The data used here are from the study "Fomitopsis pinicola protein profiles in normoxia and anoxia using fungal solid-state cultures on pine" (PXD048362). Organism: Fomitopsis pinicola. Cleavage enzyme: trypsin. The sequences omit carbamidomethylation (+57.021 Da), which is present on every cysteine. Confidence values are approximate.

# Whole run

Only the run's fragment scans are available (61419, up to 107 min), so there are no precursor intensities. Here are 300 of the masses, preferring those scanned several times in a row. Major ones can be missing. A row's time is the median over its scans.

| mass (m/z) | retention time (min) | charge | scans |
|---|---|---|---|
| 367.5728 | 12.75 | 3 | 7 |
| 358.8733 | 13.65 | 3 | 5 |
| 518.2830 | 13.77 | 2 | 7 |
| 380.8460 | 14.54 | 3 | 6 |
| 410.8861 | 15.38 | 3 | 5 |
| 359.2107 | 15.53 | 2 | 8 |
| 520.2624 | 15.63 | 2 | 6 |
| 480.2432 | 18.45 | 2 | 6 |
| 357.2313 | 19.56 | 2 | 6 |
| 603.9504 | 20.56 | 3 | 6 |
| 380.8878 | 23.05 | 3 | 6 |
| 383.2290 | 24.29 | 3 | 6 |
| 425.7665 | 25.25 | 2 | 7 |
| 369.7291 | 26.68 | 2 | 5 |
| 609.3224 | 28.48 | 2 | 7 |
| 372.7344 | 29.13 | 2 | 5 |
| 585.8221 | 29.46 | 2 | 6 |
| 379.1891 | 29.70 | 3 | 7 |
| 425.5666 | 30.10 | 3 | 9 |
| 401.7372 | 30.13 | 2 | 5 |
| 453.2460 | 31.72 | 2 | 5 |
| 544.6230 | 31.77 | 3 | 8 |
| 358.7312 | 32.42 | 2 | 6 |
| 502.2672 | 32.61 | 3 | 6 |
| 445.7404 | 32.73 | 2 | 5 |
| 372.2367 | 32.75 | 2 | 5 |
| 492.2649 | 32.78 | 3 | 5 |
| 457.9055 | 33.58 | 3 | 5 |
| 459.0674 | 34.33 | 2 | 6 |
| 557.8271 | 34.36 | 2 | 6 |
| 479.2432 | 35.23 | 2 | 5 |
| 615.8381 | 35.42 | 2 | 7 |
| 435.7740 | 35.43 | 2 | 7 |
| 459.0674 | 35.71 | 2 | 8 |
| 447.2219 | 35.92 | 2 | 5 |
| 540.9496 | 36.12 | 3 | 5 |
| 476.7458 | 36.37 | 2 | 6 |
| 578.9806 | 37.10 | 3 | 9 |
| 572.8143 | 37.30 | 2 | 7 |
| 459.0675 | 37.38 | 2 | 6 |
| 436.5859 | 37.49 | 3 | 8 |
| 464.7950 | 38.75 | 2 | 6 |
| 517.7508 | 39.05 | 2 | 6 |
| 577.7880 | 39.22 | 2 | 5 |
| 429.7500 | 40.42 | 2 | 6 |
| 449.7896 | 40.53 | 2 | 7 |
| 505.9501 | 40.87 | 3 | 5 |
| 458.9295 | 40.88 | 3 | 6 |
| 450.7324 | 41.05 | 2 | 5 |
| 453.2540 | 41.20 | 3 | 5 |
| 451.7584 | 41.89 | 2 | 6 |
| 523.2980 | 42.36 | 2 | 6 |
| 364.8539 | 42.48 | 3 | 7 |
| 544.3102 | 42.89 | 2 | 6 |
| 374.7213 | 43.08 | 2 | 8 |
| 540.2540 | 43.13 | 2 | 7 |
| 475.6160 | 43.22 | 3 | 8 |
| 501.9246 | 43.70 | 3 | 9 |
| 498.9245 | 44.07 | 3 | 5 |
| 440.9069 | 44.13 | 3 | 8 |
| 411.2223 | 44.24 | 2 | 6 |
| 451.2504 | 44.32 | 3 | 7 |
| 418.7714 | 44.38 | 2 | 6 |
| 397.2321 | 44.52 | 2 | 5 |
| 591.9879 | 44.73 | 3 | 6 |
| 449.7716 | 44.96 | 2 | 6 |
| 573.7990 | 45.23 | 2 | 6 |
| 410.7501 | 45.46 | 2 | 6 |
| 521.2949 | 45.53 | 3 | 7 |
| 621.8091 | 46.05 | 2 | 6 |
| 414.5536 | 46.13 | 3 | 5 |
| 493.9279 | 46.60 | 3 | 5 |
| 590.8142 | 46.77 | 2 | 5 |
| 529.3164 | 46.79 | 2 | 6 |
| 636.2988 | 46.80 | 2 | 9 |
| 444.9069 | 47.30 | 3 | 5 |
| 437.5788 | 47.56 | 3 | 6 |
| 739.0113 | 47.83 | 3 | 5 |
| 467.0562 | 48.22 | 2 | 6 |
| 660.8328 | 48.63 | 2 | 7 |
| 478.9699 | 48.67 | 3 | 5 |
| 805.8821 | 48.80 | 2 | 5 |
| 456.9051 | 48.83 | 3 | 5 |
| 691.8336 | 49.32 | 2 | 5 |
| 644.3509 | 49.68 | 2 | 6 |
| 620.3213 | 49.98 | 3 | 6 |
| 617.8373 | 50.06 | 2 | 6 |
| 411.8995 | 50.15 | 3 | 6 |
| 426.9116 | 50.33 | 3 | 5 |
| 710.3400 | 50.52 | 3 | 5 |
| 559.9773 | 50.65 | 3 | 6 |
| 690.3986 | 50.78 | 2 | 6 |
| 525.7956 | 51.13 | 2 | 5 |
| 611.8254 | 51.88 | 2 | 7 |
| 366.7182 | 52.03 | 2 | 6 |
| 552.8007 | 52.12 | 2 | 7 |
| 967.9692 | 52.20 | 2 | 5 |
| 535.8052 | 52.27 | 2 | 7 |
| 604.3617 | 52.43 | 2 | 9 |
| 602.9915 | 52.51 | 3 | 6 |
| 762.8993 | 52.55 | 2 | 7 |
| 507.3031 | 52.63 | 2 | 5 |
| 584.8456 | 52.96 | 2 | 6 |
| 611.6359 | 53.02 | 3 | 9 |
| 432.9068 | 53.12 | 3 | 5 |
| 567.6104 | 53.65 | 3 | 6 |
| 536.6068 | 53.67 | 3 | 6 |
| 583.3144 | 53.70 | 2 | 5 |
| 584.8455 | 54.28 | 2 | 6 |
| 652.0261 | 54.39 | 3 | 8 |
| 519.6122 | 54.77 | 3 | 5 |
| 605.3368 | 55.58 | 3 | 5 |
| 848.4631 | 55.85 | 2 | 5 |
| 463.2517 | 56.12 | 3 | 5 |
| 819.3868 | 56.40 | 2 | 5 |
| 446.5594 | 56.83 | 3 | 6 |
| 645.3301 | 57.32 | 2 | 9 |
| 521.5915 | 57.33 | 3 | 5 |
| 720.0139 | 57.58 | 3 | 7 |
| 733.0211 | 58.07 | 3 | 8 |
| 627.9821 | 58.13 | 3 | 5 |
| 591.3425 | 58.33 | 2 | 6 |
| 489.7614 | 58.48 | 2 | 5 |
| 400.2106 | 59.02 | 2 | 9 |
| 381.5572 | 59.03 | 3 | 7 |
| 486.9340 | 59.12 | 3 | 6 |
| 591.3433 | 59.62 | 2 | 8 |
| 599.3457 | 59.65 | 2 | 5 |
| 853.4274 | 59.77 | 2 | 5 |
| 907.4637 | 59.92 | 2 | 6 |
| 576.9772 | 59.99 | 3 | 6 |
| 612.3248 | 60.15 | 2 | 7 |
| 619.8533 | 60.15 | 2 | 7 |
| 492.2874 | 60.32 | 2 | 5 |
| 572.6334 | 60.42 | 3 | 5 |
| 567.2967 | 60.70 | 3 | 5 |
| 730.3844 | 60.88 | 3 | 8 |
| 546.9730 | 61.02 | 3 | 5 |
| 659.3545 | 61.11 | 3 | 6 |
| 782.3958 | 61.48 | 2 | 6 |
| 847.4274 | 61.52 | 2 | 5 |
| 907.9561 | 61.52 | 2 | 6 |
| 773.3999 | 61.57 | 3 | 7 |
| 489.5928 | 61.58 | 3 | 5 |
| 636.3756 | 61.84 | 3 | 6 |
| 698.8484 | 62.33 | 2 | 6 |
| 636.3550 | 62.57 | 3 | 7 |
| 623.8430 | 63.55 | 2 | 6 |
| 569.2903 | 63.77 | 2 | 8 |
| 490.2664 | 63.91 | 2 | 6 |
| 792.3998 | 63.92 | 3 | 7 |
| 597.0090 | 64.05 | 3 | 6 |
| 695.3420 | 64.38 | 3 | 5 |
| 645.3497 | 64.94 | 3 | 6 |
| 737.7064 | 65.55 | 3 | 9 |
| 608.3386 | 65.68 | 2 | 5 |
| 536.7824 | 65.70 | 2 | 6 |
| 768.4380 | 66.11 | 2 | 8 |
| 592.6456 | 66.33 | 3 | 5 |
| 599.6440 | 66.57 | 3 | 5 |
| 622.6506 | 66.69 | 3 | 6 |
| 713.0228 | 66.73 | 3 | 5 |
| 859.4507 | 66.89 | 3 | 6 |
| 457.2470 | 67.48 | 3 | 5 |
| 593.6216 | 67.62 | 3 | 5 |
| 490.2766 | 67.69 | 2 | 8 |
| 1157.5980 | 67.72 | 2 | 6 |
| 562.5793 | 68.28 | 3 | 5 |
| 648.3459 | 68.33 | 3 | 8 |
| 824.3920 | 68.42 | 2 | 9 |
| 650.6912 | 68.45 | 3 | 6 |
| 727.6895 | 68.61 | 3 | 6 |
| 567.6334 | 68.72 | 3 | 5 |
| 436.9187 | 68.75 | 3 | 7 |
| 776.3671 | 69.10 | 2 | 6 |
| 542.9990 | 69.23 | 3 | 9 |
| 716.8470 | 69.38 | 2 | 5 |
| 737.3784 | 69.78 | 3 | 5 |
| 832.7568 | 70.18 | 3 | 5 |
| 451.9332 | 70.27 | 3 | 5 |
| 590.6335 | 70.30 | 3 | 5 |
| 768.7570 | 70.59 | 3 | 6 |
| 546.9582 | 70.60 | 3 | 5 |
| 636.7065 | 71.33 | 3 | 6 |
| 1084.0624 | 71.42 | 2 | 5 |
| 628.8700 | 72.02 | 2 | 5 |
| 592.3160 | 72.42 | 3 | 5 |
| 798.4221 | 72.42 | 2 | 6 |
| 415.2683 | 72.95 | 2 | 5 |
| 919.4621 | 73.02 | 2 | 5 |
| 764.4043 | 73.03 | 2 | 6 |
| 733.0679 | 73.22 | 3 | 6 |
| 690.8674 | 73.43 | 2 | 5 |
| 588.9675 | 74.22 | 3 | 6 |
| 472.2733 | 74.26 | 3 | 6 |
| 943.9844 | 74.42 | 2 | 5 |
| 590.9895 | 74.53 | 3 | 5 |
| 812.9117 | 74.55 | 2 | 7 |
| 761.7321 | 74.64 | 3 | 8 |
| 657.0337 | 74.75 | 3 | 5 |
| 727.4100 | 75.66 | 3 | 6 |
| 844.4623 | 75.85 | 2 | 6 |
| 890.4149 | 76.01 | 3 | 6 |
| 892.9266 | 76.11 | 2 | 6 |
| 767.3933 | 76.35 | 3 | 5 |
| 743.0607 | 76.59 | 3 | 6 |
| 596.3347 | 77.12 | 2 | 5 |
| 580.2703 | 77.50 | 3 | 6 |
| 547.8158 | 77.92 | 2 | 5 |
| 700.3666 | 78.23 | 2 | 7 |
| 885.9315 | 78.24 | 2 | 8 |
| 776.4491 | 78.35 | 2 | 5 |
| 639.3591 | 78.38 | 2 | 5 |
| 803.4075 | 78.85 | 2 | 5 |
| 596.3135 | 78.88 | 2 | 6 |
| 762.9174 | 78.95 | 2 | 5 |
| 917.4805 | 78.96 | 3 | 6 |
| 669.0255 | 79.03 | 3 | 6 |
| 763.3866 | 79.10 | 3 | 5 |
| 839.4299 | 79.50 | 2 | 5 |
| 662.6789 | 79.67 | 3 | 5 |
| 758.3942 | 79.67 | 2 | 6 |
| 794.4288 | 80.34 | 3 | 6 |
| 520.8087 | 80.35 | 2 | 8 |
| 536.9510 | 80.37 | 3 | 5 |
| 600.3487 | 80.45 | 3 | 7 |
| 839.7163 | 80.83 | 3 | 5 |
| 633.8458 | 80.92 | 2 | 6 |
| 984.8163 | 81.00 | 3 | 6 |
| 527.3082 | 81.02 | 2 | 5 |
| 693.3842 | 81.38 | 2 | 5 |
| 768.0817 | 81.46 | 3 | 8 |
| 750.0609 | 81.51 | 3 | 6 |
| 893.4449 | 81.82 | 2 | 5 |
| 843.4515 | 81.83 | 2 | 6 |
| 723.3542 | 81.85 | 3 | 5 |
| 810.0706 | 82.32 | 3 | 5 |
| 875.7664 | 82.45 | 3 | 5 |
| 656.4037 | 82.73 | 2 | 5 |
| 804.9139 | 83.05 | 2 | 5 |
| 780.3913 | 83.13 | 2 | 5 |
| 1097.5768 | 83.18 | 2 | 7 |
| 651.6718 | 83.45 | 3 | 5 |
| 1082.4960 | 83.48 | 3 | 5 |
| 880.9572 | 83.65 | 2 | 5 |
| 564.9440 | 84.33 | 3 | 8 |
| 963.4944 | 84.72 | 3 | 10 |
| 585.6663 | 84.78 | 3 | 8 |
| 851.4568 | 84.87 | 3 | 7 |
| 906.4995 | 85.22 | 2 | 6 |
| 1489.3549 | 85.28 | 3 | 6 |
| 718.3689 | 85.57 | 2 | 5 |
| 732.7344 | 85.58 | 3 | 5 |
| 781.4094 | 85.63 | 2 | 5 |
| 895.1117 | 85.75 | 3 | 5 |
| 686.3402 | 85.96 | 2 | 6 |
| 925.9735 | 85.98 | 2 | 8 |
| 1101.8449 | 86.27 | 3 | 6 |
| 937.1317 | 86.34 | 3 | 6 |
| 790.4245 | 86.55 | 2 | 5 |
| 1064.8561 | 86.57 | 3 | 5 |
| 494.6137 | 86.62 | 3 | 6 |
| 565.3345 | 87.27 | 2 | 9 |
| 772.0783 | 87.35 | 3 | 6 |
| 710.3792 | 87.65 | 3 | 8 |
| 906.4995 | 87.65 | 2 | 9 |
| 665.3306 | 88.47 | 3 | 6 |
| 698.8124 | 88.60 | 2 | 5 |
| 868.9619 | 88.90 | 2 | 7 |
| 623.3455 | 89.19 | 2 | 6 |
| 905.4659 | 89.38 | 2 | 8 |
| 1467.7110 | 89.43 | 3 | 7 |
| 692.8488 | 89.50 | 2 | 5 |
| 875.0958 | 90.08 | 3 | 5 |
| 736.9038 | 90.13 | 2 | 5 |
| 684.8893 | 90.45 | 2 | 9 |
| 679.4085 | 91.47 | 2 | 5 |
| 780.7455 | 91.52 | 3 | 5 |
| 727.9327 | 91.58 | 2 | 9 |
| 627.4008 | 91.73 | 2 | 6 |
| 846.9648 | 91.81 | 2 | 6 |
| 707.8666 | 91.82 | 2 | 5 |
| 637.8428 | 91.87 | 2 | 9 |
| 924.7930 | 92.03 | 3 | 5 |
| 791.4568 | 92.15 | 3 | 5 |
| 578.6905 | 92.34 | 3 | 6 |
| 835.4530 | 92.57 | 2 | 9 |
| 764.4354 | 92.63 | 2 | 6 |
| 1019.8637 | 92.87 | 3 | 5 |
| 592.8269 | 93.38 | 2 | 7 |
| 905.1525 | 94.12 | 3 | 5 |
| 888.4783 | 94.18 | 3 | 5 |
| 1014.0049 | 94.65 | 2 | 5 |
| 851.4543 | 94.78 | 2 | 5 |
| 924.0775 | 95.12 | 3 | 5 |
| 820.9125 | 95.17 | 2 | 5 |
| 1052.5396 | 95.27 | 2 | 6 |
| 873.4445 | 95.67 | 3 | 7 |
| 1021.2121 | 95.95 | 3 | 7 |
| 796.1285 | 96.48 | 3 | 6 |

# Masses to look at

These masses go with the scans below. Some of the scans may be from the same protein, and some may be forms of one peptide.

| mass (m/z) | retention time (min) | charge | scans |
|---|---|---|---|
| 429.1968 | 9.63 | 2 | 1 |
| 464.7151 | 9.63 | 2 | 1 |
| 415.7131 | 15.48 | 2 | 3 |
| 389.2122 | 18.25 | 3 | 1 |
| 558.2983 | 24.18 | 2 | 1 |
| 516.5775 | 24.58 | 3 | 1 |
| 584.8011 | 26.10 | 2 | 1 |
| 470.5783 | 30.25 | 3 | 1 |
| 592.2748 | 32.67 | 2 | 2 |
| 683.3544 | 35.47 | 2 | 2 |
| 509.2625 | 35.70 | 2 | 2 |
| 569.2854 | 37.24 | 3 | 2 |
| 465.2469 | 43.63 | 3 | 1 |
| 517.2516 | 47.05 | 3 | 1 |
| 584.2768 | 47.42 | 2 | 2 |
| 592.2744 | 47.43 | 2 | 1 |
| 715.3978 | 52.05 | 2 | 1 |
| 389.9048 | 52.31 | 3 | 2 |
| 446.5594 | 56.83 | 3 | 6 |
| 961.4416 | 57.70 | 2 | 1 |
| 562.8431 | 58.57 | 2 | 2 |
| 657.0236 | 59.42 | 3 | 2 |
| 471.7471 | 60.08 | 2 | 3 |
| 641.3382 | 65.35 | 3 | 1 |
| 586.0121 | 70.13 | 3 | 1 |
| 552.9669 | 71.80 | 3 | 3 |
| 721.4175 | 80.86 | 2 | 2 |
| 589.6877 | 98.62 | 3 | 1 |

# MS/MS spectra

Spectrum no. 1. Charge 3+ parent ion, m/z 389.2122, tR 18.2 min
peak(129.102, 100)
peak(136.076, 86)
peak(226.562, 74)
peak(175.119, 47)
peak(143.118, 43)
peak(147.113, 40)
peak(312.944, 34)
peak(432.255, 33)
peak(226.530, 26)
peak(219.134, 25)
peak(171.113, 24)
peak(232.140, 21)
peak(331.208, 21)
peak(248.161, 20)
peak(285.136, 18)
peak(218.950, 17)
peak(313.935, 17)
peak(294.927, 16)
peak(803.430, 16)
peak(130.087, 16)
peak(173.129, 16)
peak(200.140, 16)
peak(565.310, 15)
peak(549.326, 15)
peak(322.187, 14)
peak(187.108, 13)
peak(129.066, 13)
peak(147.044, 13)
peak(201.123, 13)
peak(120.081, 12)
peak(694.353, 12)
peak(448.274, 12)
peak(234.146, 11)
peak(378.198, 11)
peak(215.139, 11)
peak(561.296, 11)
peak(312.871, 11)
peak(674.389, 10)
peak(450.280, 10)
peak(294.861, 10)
Fragment annotation: 175.119 y1, 232.140 y2, 331.208 y3, 432.255 y4, 561.296 y5, 674.389 y6, 803.430 y7, 136.076 imm Y
Peptide call: YAKEIETVGR, very high

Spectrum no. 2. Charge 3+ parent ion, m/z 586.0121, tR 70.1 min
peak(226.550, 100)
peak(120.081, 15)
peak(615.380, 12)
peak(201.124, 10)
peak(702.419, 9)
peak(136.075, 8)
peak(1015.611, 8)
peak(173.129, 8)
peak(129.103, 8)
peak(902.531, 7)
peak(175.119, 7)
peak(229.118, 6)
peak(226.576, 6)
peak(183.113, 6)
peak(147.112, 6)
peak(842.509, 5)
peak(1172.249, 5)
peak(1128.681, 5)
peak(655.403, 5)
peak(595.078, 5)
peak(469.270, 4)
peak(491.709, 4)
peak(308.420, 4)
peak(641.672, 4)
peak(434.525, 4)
Fragment annotation: 147.112 y1, 615.380 y6, 702.419 y7, 902.531 y9, 1015.611 y10, 229.118 b2, 129.103 y1-18, 201.124 a2
Peptide call: IDSIQALLTVSPGKVSK, high

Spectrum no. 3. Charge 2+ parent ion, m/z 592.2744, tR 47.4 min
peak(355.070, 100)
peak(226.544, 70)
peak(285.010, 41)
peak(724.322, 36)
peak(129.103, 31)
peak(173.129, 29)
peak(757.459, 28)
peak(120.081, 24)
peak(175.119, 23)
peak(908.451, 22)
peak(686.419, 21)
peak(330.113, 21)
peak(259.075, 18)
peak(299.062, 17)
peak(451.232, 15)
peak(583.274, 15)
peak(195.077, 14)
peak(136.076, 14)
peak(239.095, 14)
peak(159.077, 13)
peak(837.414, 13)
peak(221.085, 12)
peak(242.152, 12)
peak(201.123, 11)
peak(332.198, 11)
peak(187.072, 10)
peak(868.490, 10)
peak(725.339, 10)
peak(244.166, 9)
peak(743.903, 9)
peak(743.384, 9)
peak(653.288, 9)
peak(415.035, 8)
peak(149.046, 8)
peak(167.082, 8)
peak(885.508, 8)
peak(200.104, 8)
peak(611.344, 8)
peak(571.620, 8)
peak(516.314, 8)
Fragment annotation: 175.119 y1, 451.232 y3, 653.288 y5, 724.322 y6, 837.414 y7, 908.451 y8, 259.075 b2-17, 330.113 b3-17, 583.274 precursor-18^2, 120.081 imm F
Peptide call: QM[Oxidation]AIASDFER, very high

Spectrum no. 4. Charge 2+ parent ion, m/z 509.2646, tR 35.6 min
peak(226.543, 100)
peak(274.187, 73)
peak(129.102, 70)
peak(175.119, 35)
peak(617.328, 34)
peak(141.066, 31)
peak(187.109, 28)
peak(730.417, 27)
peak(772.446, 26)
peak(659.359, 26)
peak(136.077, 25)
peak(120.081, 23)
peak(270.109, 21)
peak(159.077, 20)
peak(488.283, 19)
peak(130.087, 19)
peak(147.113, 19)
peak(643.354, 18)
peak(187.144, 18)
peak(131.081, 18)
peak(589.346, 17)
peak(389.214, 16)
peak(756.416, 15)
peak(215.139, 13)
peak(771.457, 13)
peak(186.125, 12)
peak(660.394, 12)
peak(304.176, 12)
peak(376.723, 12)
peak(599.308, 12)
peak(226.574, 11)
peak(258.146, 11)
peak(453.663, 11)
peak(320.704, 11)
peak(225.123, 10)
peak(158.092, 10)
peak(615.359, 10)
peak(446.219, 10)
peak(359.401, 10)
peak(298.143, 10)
Fragment annotation: 175.119 y1, 274.187 y2, 389.214 y3, 488.283 y4, 617.328 y5, 730.417 y6, 159.077 b2, 158.092 y1-17, 599.308 y5-18, 141.066 b2-18, 270.109 b3-18, 131.081 a2
Peptide call: GTELEVDVR, very high

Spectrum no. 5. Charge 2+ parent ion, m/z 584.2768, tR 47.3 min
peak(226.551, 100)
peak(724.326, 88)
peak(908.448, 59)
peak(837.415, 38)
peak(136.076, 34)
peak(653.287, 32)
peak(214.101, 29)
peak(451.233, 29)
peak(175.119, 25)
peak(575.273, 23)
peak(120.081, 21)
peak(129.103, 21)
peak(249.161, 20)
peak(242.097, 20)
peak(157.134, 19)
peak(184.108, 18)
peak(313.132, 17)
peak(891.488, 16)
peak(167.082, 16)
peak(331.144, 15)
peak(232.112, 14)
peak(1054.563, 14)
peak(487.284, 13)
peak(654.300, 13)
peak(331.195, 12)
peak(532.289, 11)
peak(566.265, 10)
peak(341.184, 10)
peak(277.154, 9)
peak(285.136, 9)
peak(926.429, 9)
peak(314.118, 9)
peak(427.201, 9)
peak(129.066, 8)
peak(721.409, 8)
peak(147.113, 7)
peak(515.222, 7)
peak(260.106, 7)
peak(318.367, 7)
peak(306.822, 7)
Against scan 3, the neutral mass is about 16.00 Da lighter. Recurring here: that scan's y1, y3, y5, y6, y7 and y8.
Fragment annotation: 175.119 y1, 451.233 y3, 566.265 y4, 653.287 y5, 724.326 y6, 837.415 y7, 908.448 y8, 260.106 b2, 331.144 b3, 242.097 b2-18, 313.132 b3-18, 314.118 b3-17, 427.201 b4-17, 232.112 a2, 575.273 precursor-18^2, 120.081 imm F
Peptide call: QMAIASDFER, very high

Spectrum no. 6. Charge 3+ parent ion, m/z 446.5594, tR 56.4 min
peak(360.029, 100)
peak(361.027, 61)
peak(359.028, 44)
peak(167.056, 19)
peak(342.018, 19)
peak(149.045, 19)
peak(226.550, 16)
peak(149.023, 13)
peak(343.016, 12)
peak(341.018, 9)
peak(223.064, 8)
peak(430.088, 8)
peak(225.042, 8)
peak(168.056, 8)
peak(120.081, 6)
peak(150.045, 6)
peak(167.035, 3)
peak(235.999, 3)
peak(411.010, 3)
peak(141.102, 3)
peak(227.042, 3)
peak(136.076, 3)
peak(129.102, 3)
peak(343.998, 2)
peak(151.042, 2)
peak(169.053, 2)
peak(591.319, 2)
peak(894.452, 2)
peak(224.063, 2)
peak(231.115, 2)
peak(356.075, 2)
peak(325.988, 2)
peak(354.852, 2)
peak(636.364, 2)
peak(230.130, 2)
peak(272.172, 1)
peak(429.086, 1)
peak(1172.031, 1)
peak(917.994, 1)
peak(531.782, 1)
Fragment annotation: 636.364 y4, 894.452 y6, 531.782 y8^2, 354.852 y8^3, 120.081 imm F
Peptide call: QFPAEEFKWR, high

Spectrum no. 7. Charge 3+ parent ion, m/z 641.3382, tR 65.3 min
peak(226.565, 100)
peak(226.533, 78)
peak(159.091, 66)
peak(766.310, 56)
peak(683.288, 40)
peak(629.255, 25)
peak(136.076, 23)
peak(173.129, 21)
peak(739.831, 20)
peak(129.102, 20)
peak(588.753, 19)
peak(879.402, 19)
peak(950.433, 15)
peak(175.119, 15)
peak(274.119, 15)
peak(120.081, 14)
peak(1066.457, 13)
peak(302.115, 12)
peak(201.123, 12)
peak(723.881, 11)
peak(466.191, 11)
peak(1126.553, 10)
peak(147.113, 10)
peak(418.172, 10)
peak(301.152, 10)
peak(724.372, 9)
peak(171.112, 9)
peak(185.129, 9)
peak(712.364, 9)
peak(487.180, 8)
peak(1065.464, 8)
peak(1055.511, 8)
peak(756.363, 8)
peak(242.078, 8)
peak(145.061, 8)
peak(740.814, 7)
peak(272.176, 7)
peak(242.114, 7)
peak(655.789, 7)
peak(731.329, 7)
Fragment annotation: none made
Peptide call: no peptide assigned
Some peaks fit a peptide that may have been co-isolated: GSDWLGDQDAIHYMCR (3+), giving 145.061 b2, 175.119 y1, 466.191 y3, 629.255 y4, 766.310 y5, 879.402 y6, 950.433 y7, 1065.464 y8

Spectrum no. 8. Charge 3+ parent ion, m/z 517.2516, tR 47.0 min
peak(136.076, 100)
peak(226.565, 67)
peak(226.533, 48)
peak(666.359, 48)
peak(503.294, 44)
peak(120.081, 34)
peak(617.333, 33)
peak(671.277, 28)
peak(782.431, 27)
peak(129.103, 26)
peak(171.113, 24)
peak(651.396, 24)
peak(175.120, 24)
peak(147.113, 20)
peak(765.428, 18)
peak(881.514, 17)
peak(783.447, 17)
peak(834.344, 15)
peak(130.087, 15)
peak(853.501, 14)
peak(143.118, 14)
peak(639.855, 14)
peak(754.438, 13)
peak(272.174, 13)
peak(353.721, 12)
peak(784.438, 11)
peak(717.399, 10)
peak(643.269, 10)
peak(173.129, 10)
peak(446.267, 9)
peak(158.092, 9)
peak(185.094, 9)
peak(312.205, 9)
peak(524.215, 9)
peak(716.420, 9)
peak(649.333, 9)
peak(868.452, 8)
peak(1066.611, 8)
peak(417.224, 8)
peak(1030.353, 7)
Fragment annotation: 175.120 y1, 417.224 y4, 617.333 y6, 524.215 b5, 671.277 b6, 834.344 b7, 158.092 y1-17, 120.081 imm F, 136.076 imm Y
Peptide call: HAEDAFYVVTNAGR, high

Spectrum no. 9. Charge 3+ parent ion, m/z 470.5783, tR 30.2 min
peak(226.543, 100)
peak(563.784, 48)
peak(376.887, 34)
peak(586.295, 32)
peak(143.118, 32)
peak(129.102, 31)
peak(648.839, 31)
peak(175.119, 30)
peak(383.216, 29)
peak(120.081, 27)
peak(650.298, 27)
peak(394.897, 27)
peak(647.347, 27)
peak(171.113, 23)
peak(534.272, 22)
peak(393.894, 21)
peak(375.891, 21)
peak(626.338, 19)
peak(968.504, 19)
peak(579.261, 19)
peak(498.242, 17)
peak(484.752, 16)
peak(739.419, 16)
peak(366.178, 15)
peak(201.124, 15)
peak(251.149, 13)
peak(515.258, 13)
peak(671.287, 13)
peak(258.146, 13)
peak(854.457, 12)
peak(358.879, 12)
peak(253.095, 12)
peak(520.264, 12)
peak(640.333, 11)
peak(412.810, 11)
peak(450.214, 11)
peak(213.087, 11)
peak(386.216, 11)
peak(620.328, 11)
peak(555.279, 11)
Fragment annotation: 175.119 y1, 450.214 y3, 579.261 y4, 650.298 y5, 251.149 b2, 366.178 b3, 534.272 b5, 647.347 b6, 386.216 y3-64, 515.258 y4-64, 586.295 y5-64
Peptide call: IHDPALLAEQM[Oxidation]R, very high

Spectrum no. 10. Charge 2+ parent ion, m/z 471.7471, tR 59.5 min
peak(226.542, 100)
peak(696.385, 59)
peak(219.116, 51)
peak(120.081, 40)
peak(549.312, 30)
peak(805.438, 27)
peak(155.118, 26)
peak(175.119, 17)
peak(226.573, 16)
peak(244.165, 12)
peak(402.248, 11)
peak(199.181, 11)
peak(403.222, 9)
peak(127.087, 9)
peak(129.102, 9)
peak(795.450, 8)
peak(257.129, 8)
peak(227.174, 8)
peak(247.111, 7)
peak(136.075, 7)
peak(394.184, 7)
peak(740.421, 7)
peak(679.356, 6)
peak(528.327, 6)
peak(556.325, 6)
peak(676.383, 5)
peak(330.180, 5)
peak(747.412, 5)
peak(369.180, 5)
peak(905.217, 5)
Fragment annotation: 175.119 y1, 402.248 y3, 549.312 y4, 696.385 y5, 795.450 y6, 247.111 b2, 394.184 b3, 679.356 y5-17, 330.180 b3-64, 219.116 a2, 120.081 imm F
Peptide call: M[Oxidation]VFFNLR, very high

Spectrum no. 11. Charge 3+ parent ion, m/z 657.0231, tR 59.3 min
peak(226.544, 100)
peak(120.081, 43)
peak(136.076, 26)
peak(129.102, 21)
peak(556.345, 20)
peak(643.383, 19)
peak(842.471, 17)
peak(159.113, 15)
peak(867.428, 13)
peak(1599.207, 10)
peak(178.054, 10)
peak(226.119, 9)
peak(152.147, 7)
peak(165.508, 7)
Fragment annotation: 556.345 y5, 643.383 y6, 842.471 y8, 867.428 b8, 129.102 y1-18, 159.113 a2, 226.119 internal PQ, 120.081 imm F, 136.076 imm Y
Peptide call: VSYFKGNAFLAQSPQLAK, low

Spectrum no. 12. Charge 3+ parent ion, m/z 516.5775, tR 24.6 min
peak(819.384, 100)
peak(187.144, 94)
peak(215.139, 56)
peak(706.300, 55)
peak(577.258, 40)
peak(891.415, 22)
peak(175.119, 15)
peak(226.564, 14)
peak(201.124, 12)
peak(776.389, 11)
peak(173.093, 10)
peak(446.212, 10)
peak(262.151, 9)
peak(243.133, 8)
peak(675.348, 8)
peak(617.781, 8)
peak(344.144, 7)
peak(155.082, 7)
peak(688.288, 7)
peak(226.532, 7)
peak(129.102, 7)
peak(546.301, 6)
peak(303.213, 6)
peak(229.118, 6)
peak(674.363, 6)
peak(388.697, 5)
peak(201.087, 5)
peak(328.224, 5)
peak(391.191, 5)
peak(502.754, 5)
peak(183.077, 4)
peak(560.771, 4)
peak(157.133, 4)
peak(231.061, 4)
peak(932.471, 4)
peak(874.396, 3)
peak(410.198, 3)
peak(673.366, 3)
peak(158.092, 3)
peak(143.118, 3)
Fragment annotation: 175.119 y1, 303.213 y2, 546.301 y4, 675.348 y5, 776.389 y6, 388.697 y6^2, 891.415 y7, 446.212 y7^2, 502.754 y8^2, 617.781 y10^2, 201.087 b2, 158.092 y1-17, 874.396 y7-17, 183.077 b2-18, 173.093 a2, 344.144 internal LDD
Peptide call: EALDDIDTENEKR, very high
Probable co-eluting peptide: TLLEGEESR (2+), giving 215.139 b2, 262.151 y2, 328.224 b3, 391.191 y3, 577.258 y5, 706.300 y6, 819.384 y7, 932.471 y8

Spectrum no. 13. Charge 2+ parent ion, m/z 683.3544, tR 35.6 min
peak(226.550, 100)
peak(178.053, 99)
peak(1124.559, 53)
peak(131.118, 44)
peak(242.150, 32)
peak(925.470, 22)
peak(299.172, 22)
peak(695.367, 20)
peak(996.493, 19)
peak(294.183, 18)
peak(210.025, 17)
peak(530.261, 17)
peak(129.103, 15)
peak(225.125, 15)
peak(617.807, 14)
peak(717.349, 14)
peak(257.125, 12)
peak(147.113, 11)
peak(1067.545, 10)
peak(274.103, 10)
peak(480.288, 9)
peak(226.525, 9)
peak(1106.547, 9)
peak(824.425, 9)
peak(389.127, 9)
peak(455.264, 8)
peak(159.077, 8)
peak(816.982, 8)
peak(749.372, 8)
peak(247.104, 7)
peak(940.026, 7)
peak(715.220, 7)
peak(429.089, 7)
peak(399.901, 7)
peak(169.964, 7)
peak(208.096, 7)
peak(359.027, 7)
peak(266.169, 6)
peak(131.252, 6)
Fragment annotation: 147.113 y1, 294.183 y2, 480.288 y4, 695.367 y7, 824.425 y8, 925.470 y9, 996.493 y10, 1067.545 y11, 1124.559 y12, 242.150 b2, 299.172 b3, 129.103 y1-18, 1106.547 y12-18, 617.807 y13-18^2, 225.125 b2-17, 257.125 internal QGA, 274.103 internal ESG
Peptide call: LQGAATESGASVFK, very high

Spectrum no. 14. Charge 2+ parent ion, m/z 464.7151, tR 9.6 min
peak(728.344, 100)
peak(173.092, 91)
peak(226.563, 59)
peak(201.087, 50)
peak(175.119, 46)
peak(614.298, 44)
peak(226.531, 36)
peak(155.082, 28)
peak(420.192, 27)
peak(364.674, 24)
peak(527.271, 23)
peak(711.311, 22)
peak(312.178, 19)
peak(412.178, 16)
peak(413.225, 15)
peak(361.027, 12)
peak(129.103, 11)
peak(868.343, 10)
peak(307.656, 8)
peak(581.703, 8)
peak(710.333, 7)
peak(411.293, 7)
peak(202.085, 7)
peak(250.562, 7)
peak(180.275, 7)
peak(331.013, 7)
Fragment annotation: 175.119 y1, 312.178 y2, 413.225 y3, 527.271 y4, 614.298 y5, 307.656 y5^2, 728.344 y6, 364.674 y6^2, 201.087 b2, 710.333 y6-18, 711.311 y6-17, 420.192 y7-18^2, 173.092 a2
Peptide call: AENSNTHR, very high

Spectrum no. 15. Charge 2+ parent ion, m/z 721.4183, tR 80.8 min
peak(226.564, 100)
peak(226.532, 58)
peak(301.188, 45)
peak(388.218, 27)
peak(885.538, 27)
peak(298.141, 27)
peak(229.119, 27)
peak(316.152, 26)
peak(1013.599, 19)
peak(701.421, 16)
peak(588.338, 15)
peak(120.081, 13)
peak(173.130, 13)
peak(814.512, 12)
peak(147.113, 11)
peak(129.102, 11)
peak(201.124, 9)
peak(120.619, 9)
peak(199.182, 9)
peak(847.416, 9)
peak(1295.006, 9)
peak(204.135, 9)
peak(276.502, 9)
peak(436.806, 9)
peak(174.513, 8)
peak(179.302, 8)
Compared with scan 2, this peptide measures about 314.19 Da lighter. Recurring here: that scan's b2 and y1. Shifted by that mass: scan 2's y6 to 301.188 (y3 here), y7 to 388.218 (y4 here), y9 to 588.338 (y6 here), y10 to 701.421 (y7 here).
Fragment annotation: 147.113 y1, 204.135 y2, 301.188 y3, 388.218 y4, 588.338 y6, 701.421 y7, 814.512 y8, 885.538 y9, 1013.599 y10, 229.119 b2, 316.152 b3, 129.102 y1-18, 298.141 b3-18, 201.124 a2
Peptide call: IDSIQALLTVSPGK, very high

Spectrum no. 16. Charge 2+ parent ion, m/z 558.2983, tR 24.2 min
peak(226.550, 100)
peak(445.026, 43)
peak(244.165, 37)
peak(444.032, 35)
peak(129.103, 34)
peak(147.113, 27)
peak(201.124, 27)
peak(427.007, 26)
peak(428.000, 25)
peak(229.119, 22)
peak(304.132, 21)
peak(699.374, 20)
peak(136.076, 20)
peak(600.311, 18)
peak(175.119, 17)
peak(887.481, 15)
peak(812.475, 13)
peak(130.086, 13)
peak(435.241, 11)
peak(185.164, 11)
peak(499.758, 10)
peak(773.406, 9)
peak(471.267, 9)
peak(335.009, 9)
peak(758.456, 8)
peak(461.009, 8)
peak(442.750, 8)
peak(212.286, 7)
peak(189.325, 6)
Fragment annotation: 175.119 y1, 471.267 y5, 600.311 y6, 699.374 y7, 304.132 b3, 499.758 y10-18^2, 129.103 a2
Peptide call: VGM[Oxidation]IVEGAPAR, very high

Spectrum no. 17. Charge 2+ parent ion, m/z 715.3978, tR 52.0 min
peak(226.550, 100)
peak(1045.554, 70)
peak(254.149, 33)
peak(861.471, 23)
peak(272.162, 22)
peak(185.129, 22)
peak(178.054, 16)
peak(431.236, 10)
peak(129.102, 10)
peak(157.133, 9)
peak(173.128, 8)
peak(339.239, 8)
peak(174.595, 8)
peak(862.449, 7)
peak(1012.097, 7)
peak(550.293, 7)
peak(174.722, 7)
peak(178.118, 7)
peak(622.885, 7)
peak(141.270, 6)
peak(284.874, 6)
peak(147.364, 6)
Fragment annotation: 550.293 y5, 861.471 y8, 431.236 y8^2, 1045.554 y10, 185.129 b2, 272.162 b3, 129.102 y1-18, 254.149 b3-18, 157.133 a2
Peptide call: LASIPSPLTNTSTK, high

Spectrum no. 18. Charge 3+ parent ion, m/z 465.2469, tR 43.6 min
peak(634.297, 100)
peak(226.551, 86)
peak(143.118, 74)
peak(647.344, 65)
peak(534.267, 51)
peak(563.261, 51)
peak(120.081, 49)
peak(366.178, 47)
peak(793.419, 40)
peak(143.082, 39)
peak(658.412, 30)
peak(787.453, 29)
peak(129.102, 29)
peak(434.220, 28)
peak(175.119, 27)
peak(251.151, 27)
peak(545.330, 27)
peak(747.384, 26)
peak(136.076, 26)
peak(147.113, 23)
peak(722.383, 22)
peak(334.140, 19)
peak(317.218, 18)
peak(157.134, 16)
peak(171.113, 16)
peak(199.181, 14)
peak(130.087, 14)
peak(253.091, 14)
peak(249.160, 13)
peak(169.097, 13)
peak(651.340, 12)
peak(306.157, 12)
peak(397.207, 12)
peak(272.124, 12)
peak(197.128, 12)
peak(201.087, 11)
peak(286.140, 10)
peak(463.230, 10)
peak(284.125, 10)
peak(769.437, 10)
Relative to scan 9, the neutral mass is about 15.99 Da lighter. Shared peaks include that scan's b2, b3, b5 and y1. Shifted by that mass: scan 9's y3 to 434.220, y4 to 563.261, y5 to 634.297.
Fragment annotation: 175.119 y1, 306.157 y2, 434.220 y3, 563.261 y4, 634.297 y5, 747.384 y6, 251.151 b2, 366.178 b3, 463.230 b4, 534.267 b5, 284.125 internal DPA, 397.207 internal DPAL
Peptide call: IHDPALLAEQMR, very high

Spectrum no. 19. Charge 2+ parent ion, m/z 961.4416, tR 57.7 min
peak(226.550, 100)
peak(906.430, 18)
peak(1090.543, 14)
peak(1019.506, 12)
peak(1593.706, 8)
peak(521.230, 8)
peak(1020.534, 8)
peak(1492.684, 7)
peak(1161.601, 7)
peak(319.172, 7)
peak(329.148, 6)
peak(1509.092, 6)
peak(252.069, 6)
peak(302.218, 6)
Fragment annotation: 319.172 y3, 521.230 y5, 906.430 y9, 1019.506 y10, 1090.543 y11, 1161.601 y12, 1492.684 y15, 1593.706 y16, 329.148 b4
Peptide call: GDGVTDDTAAINSAISDGSR, high

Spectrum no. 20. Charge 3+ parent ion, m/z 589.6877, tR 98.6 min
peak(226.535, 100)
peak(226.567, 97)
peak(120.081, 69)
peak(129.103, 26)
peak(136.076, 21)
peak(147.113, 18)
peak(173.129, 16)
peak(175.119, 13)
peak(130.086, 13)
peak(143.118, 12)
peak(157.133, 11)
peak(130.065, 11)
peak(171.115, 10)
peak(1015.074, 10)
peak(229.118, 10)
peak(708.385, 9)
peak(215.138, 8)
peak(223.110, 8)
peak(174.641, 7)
Fragment annotation: none made
Peptide call: none found

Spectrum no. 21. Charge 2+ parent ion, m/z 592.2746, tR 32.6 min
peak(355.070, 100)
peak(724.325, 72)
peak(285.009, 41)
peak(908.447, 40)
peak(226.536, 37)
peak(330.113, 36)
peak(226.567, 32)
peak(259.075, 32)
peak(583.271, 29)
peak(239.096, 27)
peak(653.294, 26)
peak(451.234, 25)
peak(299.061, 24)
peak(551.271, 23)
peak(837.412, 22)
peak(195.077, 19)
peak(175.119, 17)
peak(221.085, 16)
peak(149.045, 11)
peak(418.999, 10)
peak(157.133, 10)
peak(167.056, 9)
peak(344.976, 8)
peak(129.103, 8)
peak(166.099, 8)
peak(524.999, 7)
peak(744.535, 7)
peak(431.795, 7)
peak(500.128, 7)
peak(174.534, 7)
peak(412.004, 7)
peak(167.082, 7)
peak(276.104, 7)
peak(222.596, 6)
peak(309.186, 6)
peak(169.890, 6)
The same precursor as scan 3, but 15 min earlier. Shared peaks include scan 3's y1, y3, y5, y6, y7 and y8.
Fragment annotation: 175.119 y1, 451.234 y3, 653.294 y5, 724.325 y6, 837.412 y7, 908.447 y8, 276.104 b2, 259.075 b2-17, 330.113 b3-17, 583.271 precursor-18^2
Peptide call: QM[Oxidation]AIASDFER, very high

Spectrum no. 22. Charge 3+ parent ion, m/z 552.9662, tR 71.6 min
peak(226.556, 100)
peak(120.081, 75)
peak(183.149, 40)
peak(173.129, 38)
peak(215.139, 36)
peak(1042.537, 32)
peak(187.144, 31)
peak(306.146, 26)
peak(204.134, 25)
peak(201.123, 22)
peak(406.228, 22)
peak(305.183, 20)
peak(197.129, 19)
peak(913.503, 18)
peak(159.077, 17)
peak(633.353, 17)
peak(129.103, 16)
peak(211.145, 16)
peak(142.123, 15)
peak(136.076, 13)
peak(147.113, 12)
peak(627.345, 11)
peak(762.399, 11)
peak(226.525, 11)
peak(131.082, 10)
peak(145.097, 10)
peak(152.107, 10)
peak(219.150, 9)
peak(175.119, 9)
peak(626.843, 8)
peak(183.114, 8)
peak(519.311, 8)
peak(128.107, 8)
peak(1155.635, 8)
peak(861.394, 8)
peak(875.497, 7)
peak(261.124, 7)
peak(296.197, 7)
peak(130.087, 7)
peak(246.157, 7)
Fragment annotation: 175.119 y1, 246.157 y2, 913.503 y8, 1042.537 y9, 1155.635 y10, 626.843 y11^2, 159.077 b2, 306.146 b3, 131.082 a2, 120.081 imm F, 627.345 y11^2 M+1
Peptide call: SAFVPIEGFNLHVAR, moderate; alternatively SAFVPLEGFNLHVAR, very low

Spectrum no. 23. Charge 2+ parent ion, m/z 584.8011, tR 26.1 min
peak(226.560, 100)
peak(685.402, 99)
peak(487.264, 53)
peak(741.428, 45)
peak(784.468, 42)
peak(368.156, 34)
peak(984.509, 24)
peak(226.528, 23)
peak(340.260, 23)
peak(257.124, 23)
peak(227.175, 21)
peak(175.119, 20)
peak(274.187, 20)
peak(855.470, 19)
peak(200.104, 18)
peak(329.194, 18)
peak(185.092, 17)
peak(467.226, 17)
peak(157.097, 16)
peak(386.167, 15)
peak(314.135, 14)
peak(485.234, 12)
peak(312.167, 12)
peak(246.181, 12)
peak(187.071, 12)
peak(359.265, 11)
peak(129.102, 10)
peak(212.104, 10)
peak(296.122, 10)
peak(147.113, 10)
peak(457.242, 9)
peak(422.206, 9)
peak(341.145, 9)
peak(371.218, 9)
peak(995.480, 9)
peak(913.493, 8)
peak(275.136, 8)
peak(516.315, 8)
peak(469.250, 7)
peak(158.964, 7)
Fragment annotation: 175.119 y1, 274.187 y2, 516.315 y4, 741.428 y6, 371.218 y6^2, 855.470 y7, 984.509 y8, 185.092 b2, 314.135 b3, 296.122 b3-18, 157.097 a2, 341.145 internal PEN
Peptide call: SPENPQLEVR, very high

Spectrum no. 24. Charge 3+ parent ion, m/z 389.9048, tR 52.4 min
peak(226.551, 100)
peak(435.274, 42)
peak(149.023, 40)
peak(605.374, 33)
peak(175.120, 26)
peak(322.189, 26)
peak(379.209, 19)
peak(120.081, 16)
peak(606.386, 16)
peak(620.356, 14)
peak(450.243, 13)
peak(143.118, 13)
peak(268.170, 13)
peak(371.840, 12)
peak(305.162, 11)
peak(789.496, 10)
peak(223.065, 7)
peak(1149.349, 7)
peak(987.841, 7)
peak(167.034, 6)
Fragment annotation: 175.120 y1, 322.189 y2, 435.274 y3, 605.374 y5, 789.496 y7, 379.209 b3, 450.243 b4, 620.356 b6, 305.162 y2-17, 120.081 imm F
Peptide call: LQHAIGILFR, very high

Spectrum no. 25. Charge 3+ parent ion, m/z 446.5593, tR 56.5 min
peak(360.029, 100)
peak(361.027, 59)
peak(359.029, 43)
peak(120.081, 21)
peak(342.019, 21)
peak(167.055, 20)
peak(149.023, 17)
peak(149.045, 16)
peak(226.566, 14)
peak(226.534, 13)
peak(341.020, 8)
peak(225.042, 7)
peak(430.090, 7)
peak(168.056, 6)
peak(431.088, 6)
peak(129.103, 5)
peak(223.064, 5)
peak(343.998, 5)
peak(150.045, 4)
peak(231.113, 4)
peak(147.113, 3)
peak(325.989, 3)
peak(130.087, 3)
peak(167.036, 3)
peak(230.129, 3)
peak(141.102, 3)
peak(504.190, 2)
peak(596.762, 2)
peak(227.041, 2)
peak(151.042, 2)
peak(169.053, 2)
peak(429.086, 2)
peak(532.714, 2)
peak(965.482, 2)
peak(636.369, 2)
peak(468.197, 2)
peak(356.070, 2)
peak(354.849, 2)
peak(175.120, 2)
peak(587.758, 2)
Fragment annotation: 175.120 y1, 636.369 y4, 965.482 y7, 354.849 y8^3, 120.081 imm F
Peptide call: QFPAEEFKWR, high

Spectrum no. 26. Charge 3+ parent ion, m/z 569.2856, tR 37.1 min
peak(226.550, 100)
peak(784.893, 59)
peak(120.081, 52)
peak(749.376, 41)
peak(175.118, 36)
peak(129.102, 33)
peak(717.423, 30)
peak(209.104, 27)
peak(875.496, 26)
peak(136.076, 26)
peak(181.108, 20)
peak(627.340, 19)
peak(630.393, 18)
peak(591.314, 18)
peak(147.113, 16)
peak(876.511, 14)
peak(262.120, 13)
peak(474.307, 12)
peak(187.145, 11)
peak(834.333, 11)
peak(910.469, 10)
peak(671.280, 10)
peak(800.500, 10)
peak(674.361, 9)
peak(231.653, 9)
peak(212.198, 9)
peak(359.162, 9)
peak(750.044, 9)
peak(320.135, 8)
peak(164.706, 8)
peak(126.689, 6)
Compared with scan 8, this peptide measures about 156.10 Da heavier. The peaks in common include scan 8's b6, b7 and y1.
Fragment annotation: 175.118 y1, 674.361 y6, 627.340 y11^2, 749.376 y13^2, 784.893 y14^2, 209.104 b2, 671.280 b6, 834.333 b7, 320.135 b3-18, 181.108 a2, 120.081 imm F, 136.076 imm Y
Peptide call: HAEDAFYVVTNAGRR, very high

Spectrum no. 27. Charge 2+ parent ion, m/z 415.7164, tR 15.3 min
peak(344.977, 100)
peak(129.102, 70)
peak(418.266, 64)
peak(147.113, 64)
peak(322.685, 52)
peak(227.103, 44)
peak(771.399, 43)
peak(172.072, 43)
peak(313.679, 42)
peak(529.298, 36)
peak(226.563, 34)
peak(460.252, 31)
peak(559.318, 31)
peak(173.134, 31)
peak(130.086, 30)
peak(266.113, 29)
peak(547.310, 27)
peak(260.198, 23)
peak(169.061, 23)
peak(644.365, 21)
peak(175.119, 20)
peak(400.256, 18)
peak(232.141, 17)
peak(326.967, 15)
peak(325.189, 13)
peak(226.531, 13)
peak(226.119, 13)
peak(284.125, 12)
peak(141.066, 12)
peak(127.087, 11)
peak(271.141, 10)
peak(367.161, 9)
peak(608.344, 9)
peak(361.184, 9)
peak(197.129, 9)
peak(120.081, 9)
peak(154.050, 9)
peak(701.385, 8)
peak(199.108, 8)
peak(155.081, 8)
Fragment annotation: 147.113 y1, 260.198 y2, 418.266 y4, 547.310 y5, 644.365 y6, 322.685 y6^2, 701.385 y7, 284.125 b3, 129.102 y1-18, 130.086 y1-17, 400.256 y4-18, 529.298 y5-18, 313.679 y6-18^2, 169.061 b2-18, 266.113 b3-18, 127.087 internal GP-28, 155.081 internal GP, 199.108 internal PE-28, 227.103 internal PE
Peptide call: EGPEGTLK, very high
Probable co-eluting peptide: GNVVVEGR (2+), giving 172.072 b2, 175.119 y1, 232.141 y2, 271.141 b3, 361.184 y3, 460.252 y4, 559.318 y5

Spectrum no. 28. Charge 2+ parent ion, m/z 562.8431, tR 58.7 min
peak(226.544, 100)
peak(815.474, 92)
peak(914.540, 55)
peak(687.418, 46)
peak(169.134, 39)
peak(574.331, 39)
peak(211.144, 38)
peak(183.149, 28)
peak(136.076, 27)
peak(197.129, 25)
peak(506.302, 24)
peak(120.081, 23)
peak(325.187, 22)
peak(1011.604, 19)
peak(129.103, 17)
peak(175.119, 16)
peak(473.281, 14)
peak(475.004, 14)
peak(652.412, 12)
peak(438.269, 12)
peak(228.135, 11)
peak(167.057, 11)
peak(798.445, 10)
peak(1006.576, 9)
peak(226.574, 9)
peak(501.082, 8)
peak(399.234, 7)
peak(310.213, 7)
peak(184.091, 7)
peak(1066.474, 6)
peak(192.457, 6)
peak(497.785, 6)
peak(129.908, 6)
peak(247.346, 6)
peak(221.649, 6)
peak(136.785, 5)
Fragment annotation: 175.119 y1, 473.281 y5, 574.331 y6, 687.418 y7, 815.474 y8, 914.540 y9, 1011.604 y10, 506.302 y10^2, 211.144 b2, 310.213 b3, 438.269 b4, 652.412 b6, 399.234 y4-17, 798.445 y8-17, 497.785 y10-17^2, 183.149 a2, 169.134 internal PV-28, 197.129 internal PV, 228.135 internal VQ, 325.187 internal PVQ
Peptide call: LPVQLTGLGAR, moderate; alternatively IPVQLTGLGAR, very low

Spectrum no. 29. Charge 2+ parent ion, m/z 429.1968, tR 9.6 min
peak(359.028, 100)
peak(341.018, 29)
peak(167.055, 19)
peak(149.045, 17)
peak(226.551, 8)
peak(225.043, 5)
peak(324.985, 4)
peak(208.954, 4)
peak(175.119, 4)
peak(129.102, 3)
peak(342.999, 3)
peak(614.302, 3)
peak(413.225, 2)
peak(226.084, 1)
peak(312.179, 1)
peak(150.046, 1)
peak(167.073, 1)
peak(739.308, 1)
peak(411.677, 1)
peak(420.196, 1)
Relative to scan 14, this peptide measures about 71.04 Da lighter. The peaks in common include that scan's y1, y2, y3 and y5.
Fragment annotation: 175.119 y1, 312.179 y2, 413.225 y3, 614.302 y5, 226.084 b2-18, 420.196 precursor-18^2
Peptide call: ENSNTHR, moderate

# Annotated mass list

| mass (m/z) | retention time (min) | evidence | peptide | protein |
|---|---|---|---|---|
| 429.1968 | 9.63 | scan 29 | ENSNTHR (uncertain) | Aspartate--tRNA ligase, cytoplasmic (S8EJ70), if the peptide is right |
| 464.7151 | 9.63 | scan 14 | AENSNTHR | Aspartate--tRNA ligase, cytoplasmic (S8EJ70) |
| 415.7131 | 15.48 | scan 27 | EGPEGTLK | Aspartate--tRNA ligase, cytoplasmic (S8EJ70) |
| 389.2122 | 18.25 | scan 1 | YAKEIETVGR | Aspartate--tRNA ligase, cytoplasmic (S8EJ70) |
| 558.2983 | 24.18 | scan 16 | VGM[Oxidation]IVEGAPAR | Aminomethyltransferase (S8F7U3) |
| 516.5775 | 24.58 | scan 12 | EALDDIDTENEKR | Aspartate--tRNA ligase, cytoplasmic (S8EJ70) |
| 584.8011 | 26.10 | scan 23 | SPENPQLEVR | Fibronectin type-III domain-containing protein (S8F5A7) |
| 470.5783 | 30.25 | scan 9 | IHDPALLAEQM[Oxidation]R | Aspartate--tRNA ligase, cytoplasmic (S8EJ70) |
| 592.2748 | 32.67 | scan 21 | QM[Oxidation]AIASDFER | Aspartate--tRNA ligase, cytoplasmic (S8EJ70) |
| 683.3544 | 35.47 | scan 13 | LQGAATESGASVFK | Aspartate--tRNA ligase, cytoplasmic (S8EJ70) |
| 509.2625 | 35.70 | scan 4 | GTELEVDVR | Aminomethyltransferase (S8F7U3) |
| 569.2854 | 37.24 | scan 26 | HAEDAFYVVTNAGRR | Aminomethyltransferase (S8F7U3) |
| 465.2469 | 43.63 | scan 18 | IHDPALLAEQMR | Aspartate--tRNA ligase, cytoplasmic (S8EJ70) |
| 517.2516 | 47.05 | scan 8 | HAEDAFYVVTNAGR | Aminomethyltransferase (S8F7U3) |
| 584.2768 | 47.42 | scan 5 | QMAIASDFER | Aspartate--tRNA ligase, cytoplasmic (S8EJ70) |
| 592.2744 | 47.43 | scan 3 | QM[Oxidation]AIASDFER | Aspartate--tRNA ligase, cytoplasmic (S8EJ70) |
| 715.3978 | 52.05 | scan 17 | LASIPSPLTNTSTK | Fibronectin type-III domain-containing protein (S8F5A7) |
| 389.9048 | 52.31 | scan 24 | LQHAIGILFR | Aspartate--tRNA ligase, cytoplasmic (S8EJ70) |
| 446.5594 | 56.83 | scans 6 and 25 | QFPAEEFKWR | Aspartate--tRNA ligase, cytoplasmic (S8EJ70) |
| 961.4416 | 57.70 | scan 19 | GDGVTDDTAAINSAISDGSR | Rhamnogalacturonase A/B/Epimerase-like pectate lyase domain-containing protein (S8G2E8) |
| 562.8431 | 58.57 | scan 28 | LPVQLTGLGAR (I or L uncertain) | Aminomethyltransferase (S8F7U3) |
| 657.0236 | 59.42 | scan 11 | VSYFKGNAFLAQSPQLAK (uncertain) | Aspartate--tRNA ligase, cytoplasmic (S8EJ70), if the peptide is right |
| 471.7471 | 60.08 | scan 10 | M[Oxidation]VFFNLR | Aspartate--tRNA ligase, cytoplasmic (S8EJ70) |
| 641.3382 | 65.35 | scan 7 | not assigned | - |
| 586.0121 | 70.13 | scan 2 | IDSIQALLTVSPGKVSK | Aspartate--tRNA ligase, cytoplasmic (S8EJ70) |
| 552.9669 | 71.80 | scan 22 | SAFVPIEGFNLHVAR (I or L uncertain) | Aminomethyltransferase (S8F7U3) |
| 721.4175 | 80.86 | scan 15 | IDSIQALLTVSPGK | Aspartate--tRNA ligase, cytoplasmic (S8EJ70) |
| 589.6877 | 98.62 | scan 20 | not assigned | - |

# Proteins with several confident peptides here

- Scans 1, 2, 3, 5, 6, 9, 10, 12, 13, 14, 15, 18, 21, 24, 25 and 27: 12 peptides of Aspartate--tRNA ligase, cytoplasmic (FOMPIDRAFT_1014148, S8EJ70, Fomitopsis schrenkii). These scans cover residues 116-122, 125-141, 243-252, 268-281, 300-309, 319-326, 366-393, 411-423 and 480-491 of its 549 residues. Scans 11 and 29 may belong here too.
- Scans 4, 8, 16, 22, 26 and 28: 6 peptides of Aminomethyltransferase (FOMPIDRAFT_1026007, S8F7U3, Fomitopsis schrenkii). These scans cover residues 88-102, 165-179, 207-217, 277-287 and 330-338 of its 360 residues.
- Scans 17 and 23: 2 peptides of Fibronectin type-III domain-containing protein (FOMPIDRAFT_1043035, S8F5A7, Fomitopsis schrenkii). These scans cover residues 80-89 and 122-135 of its 477 residues.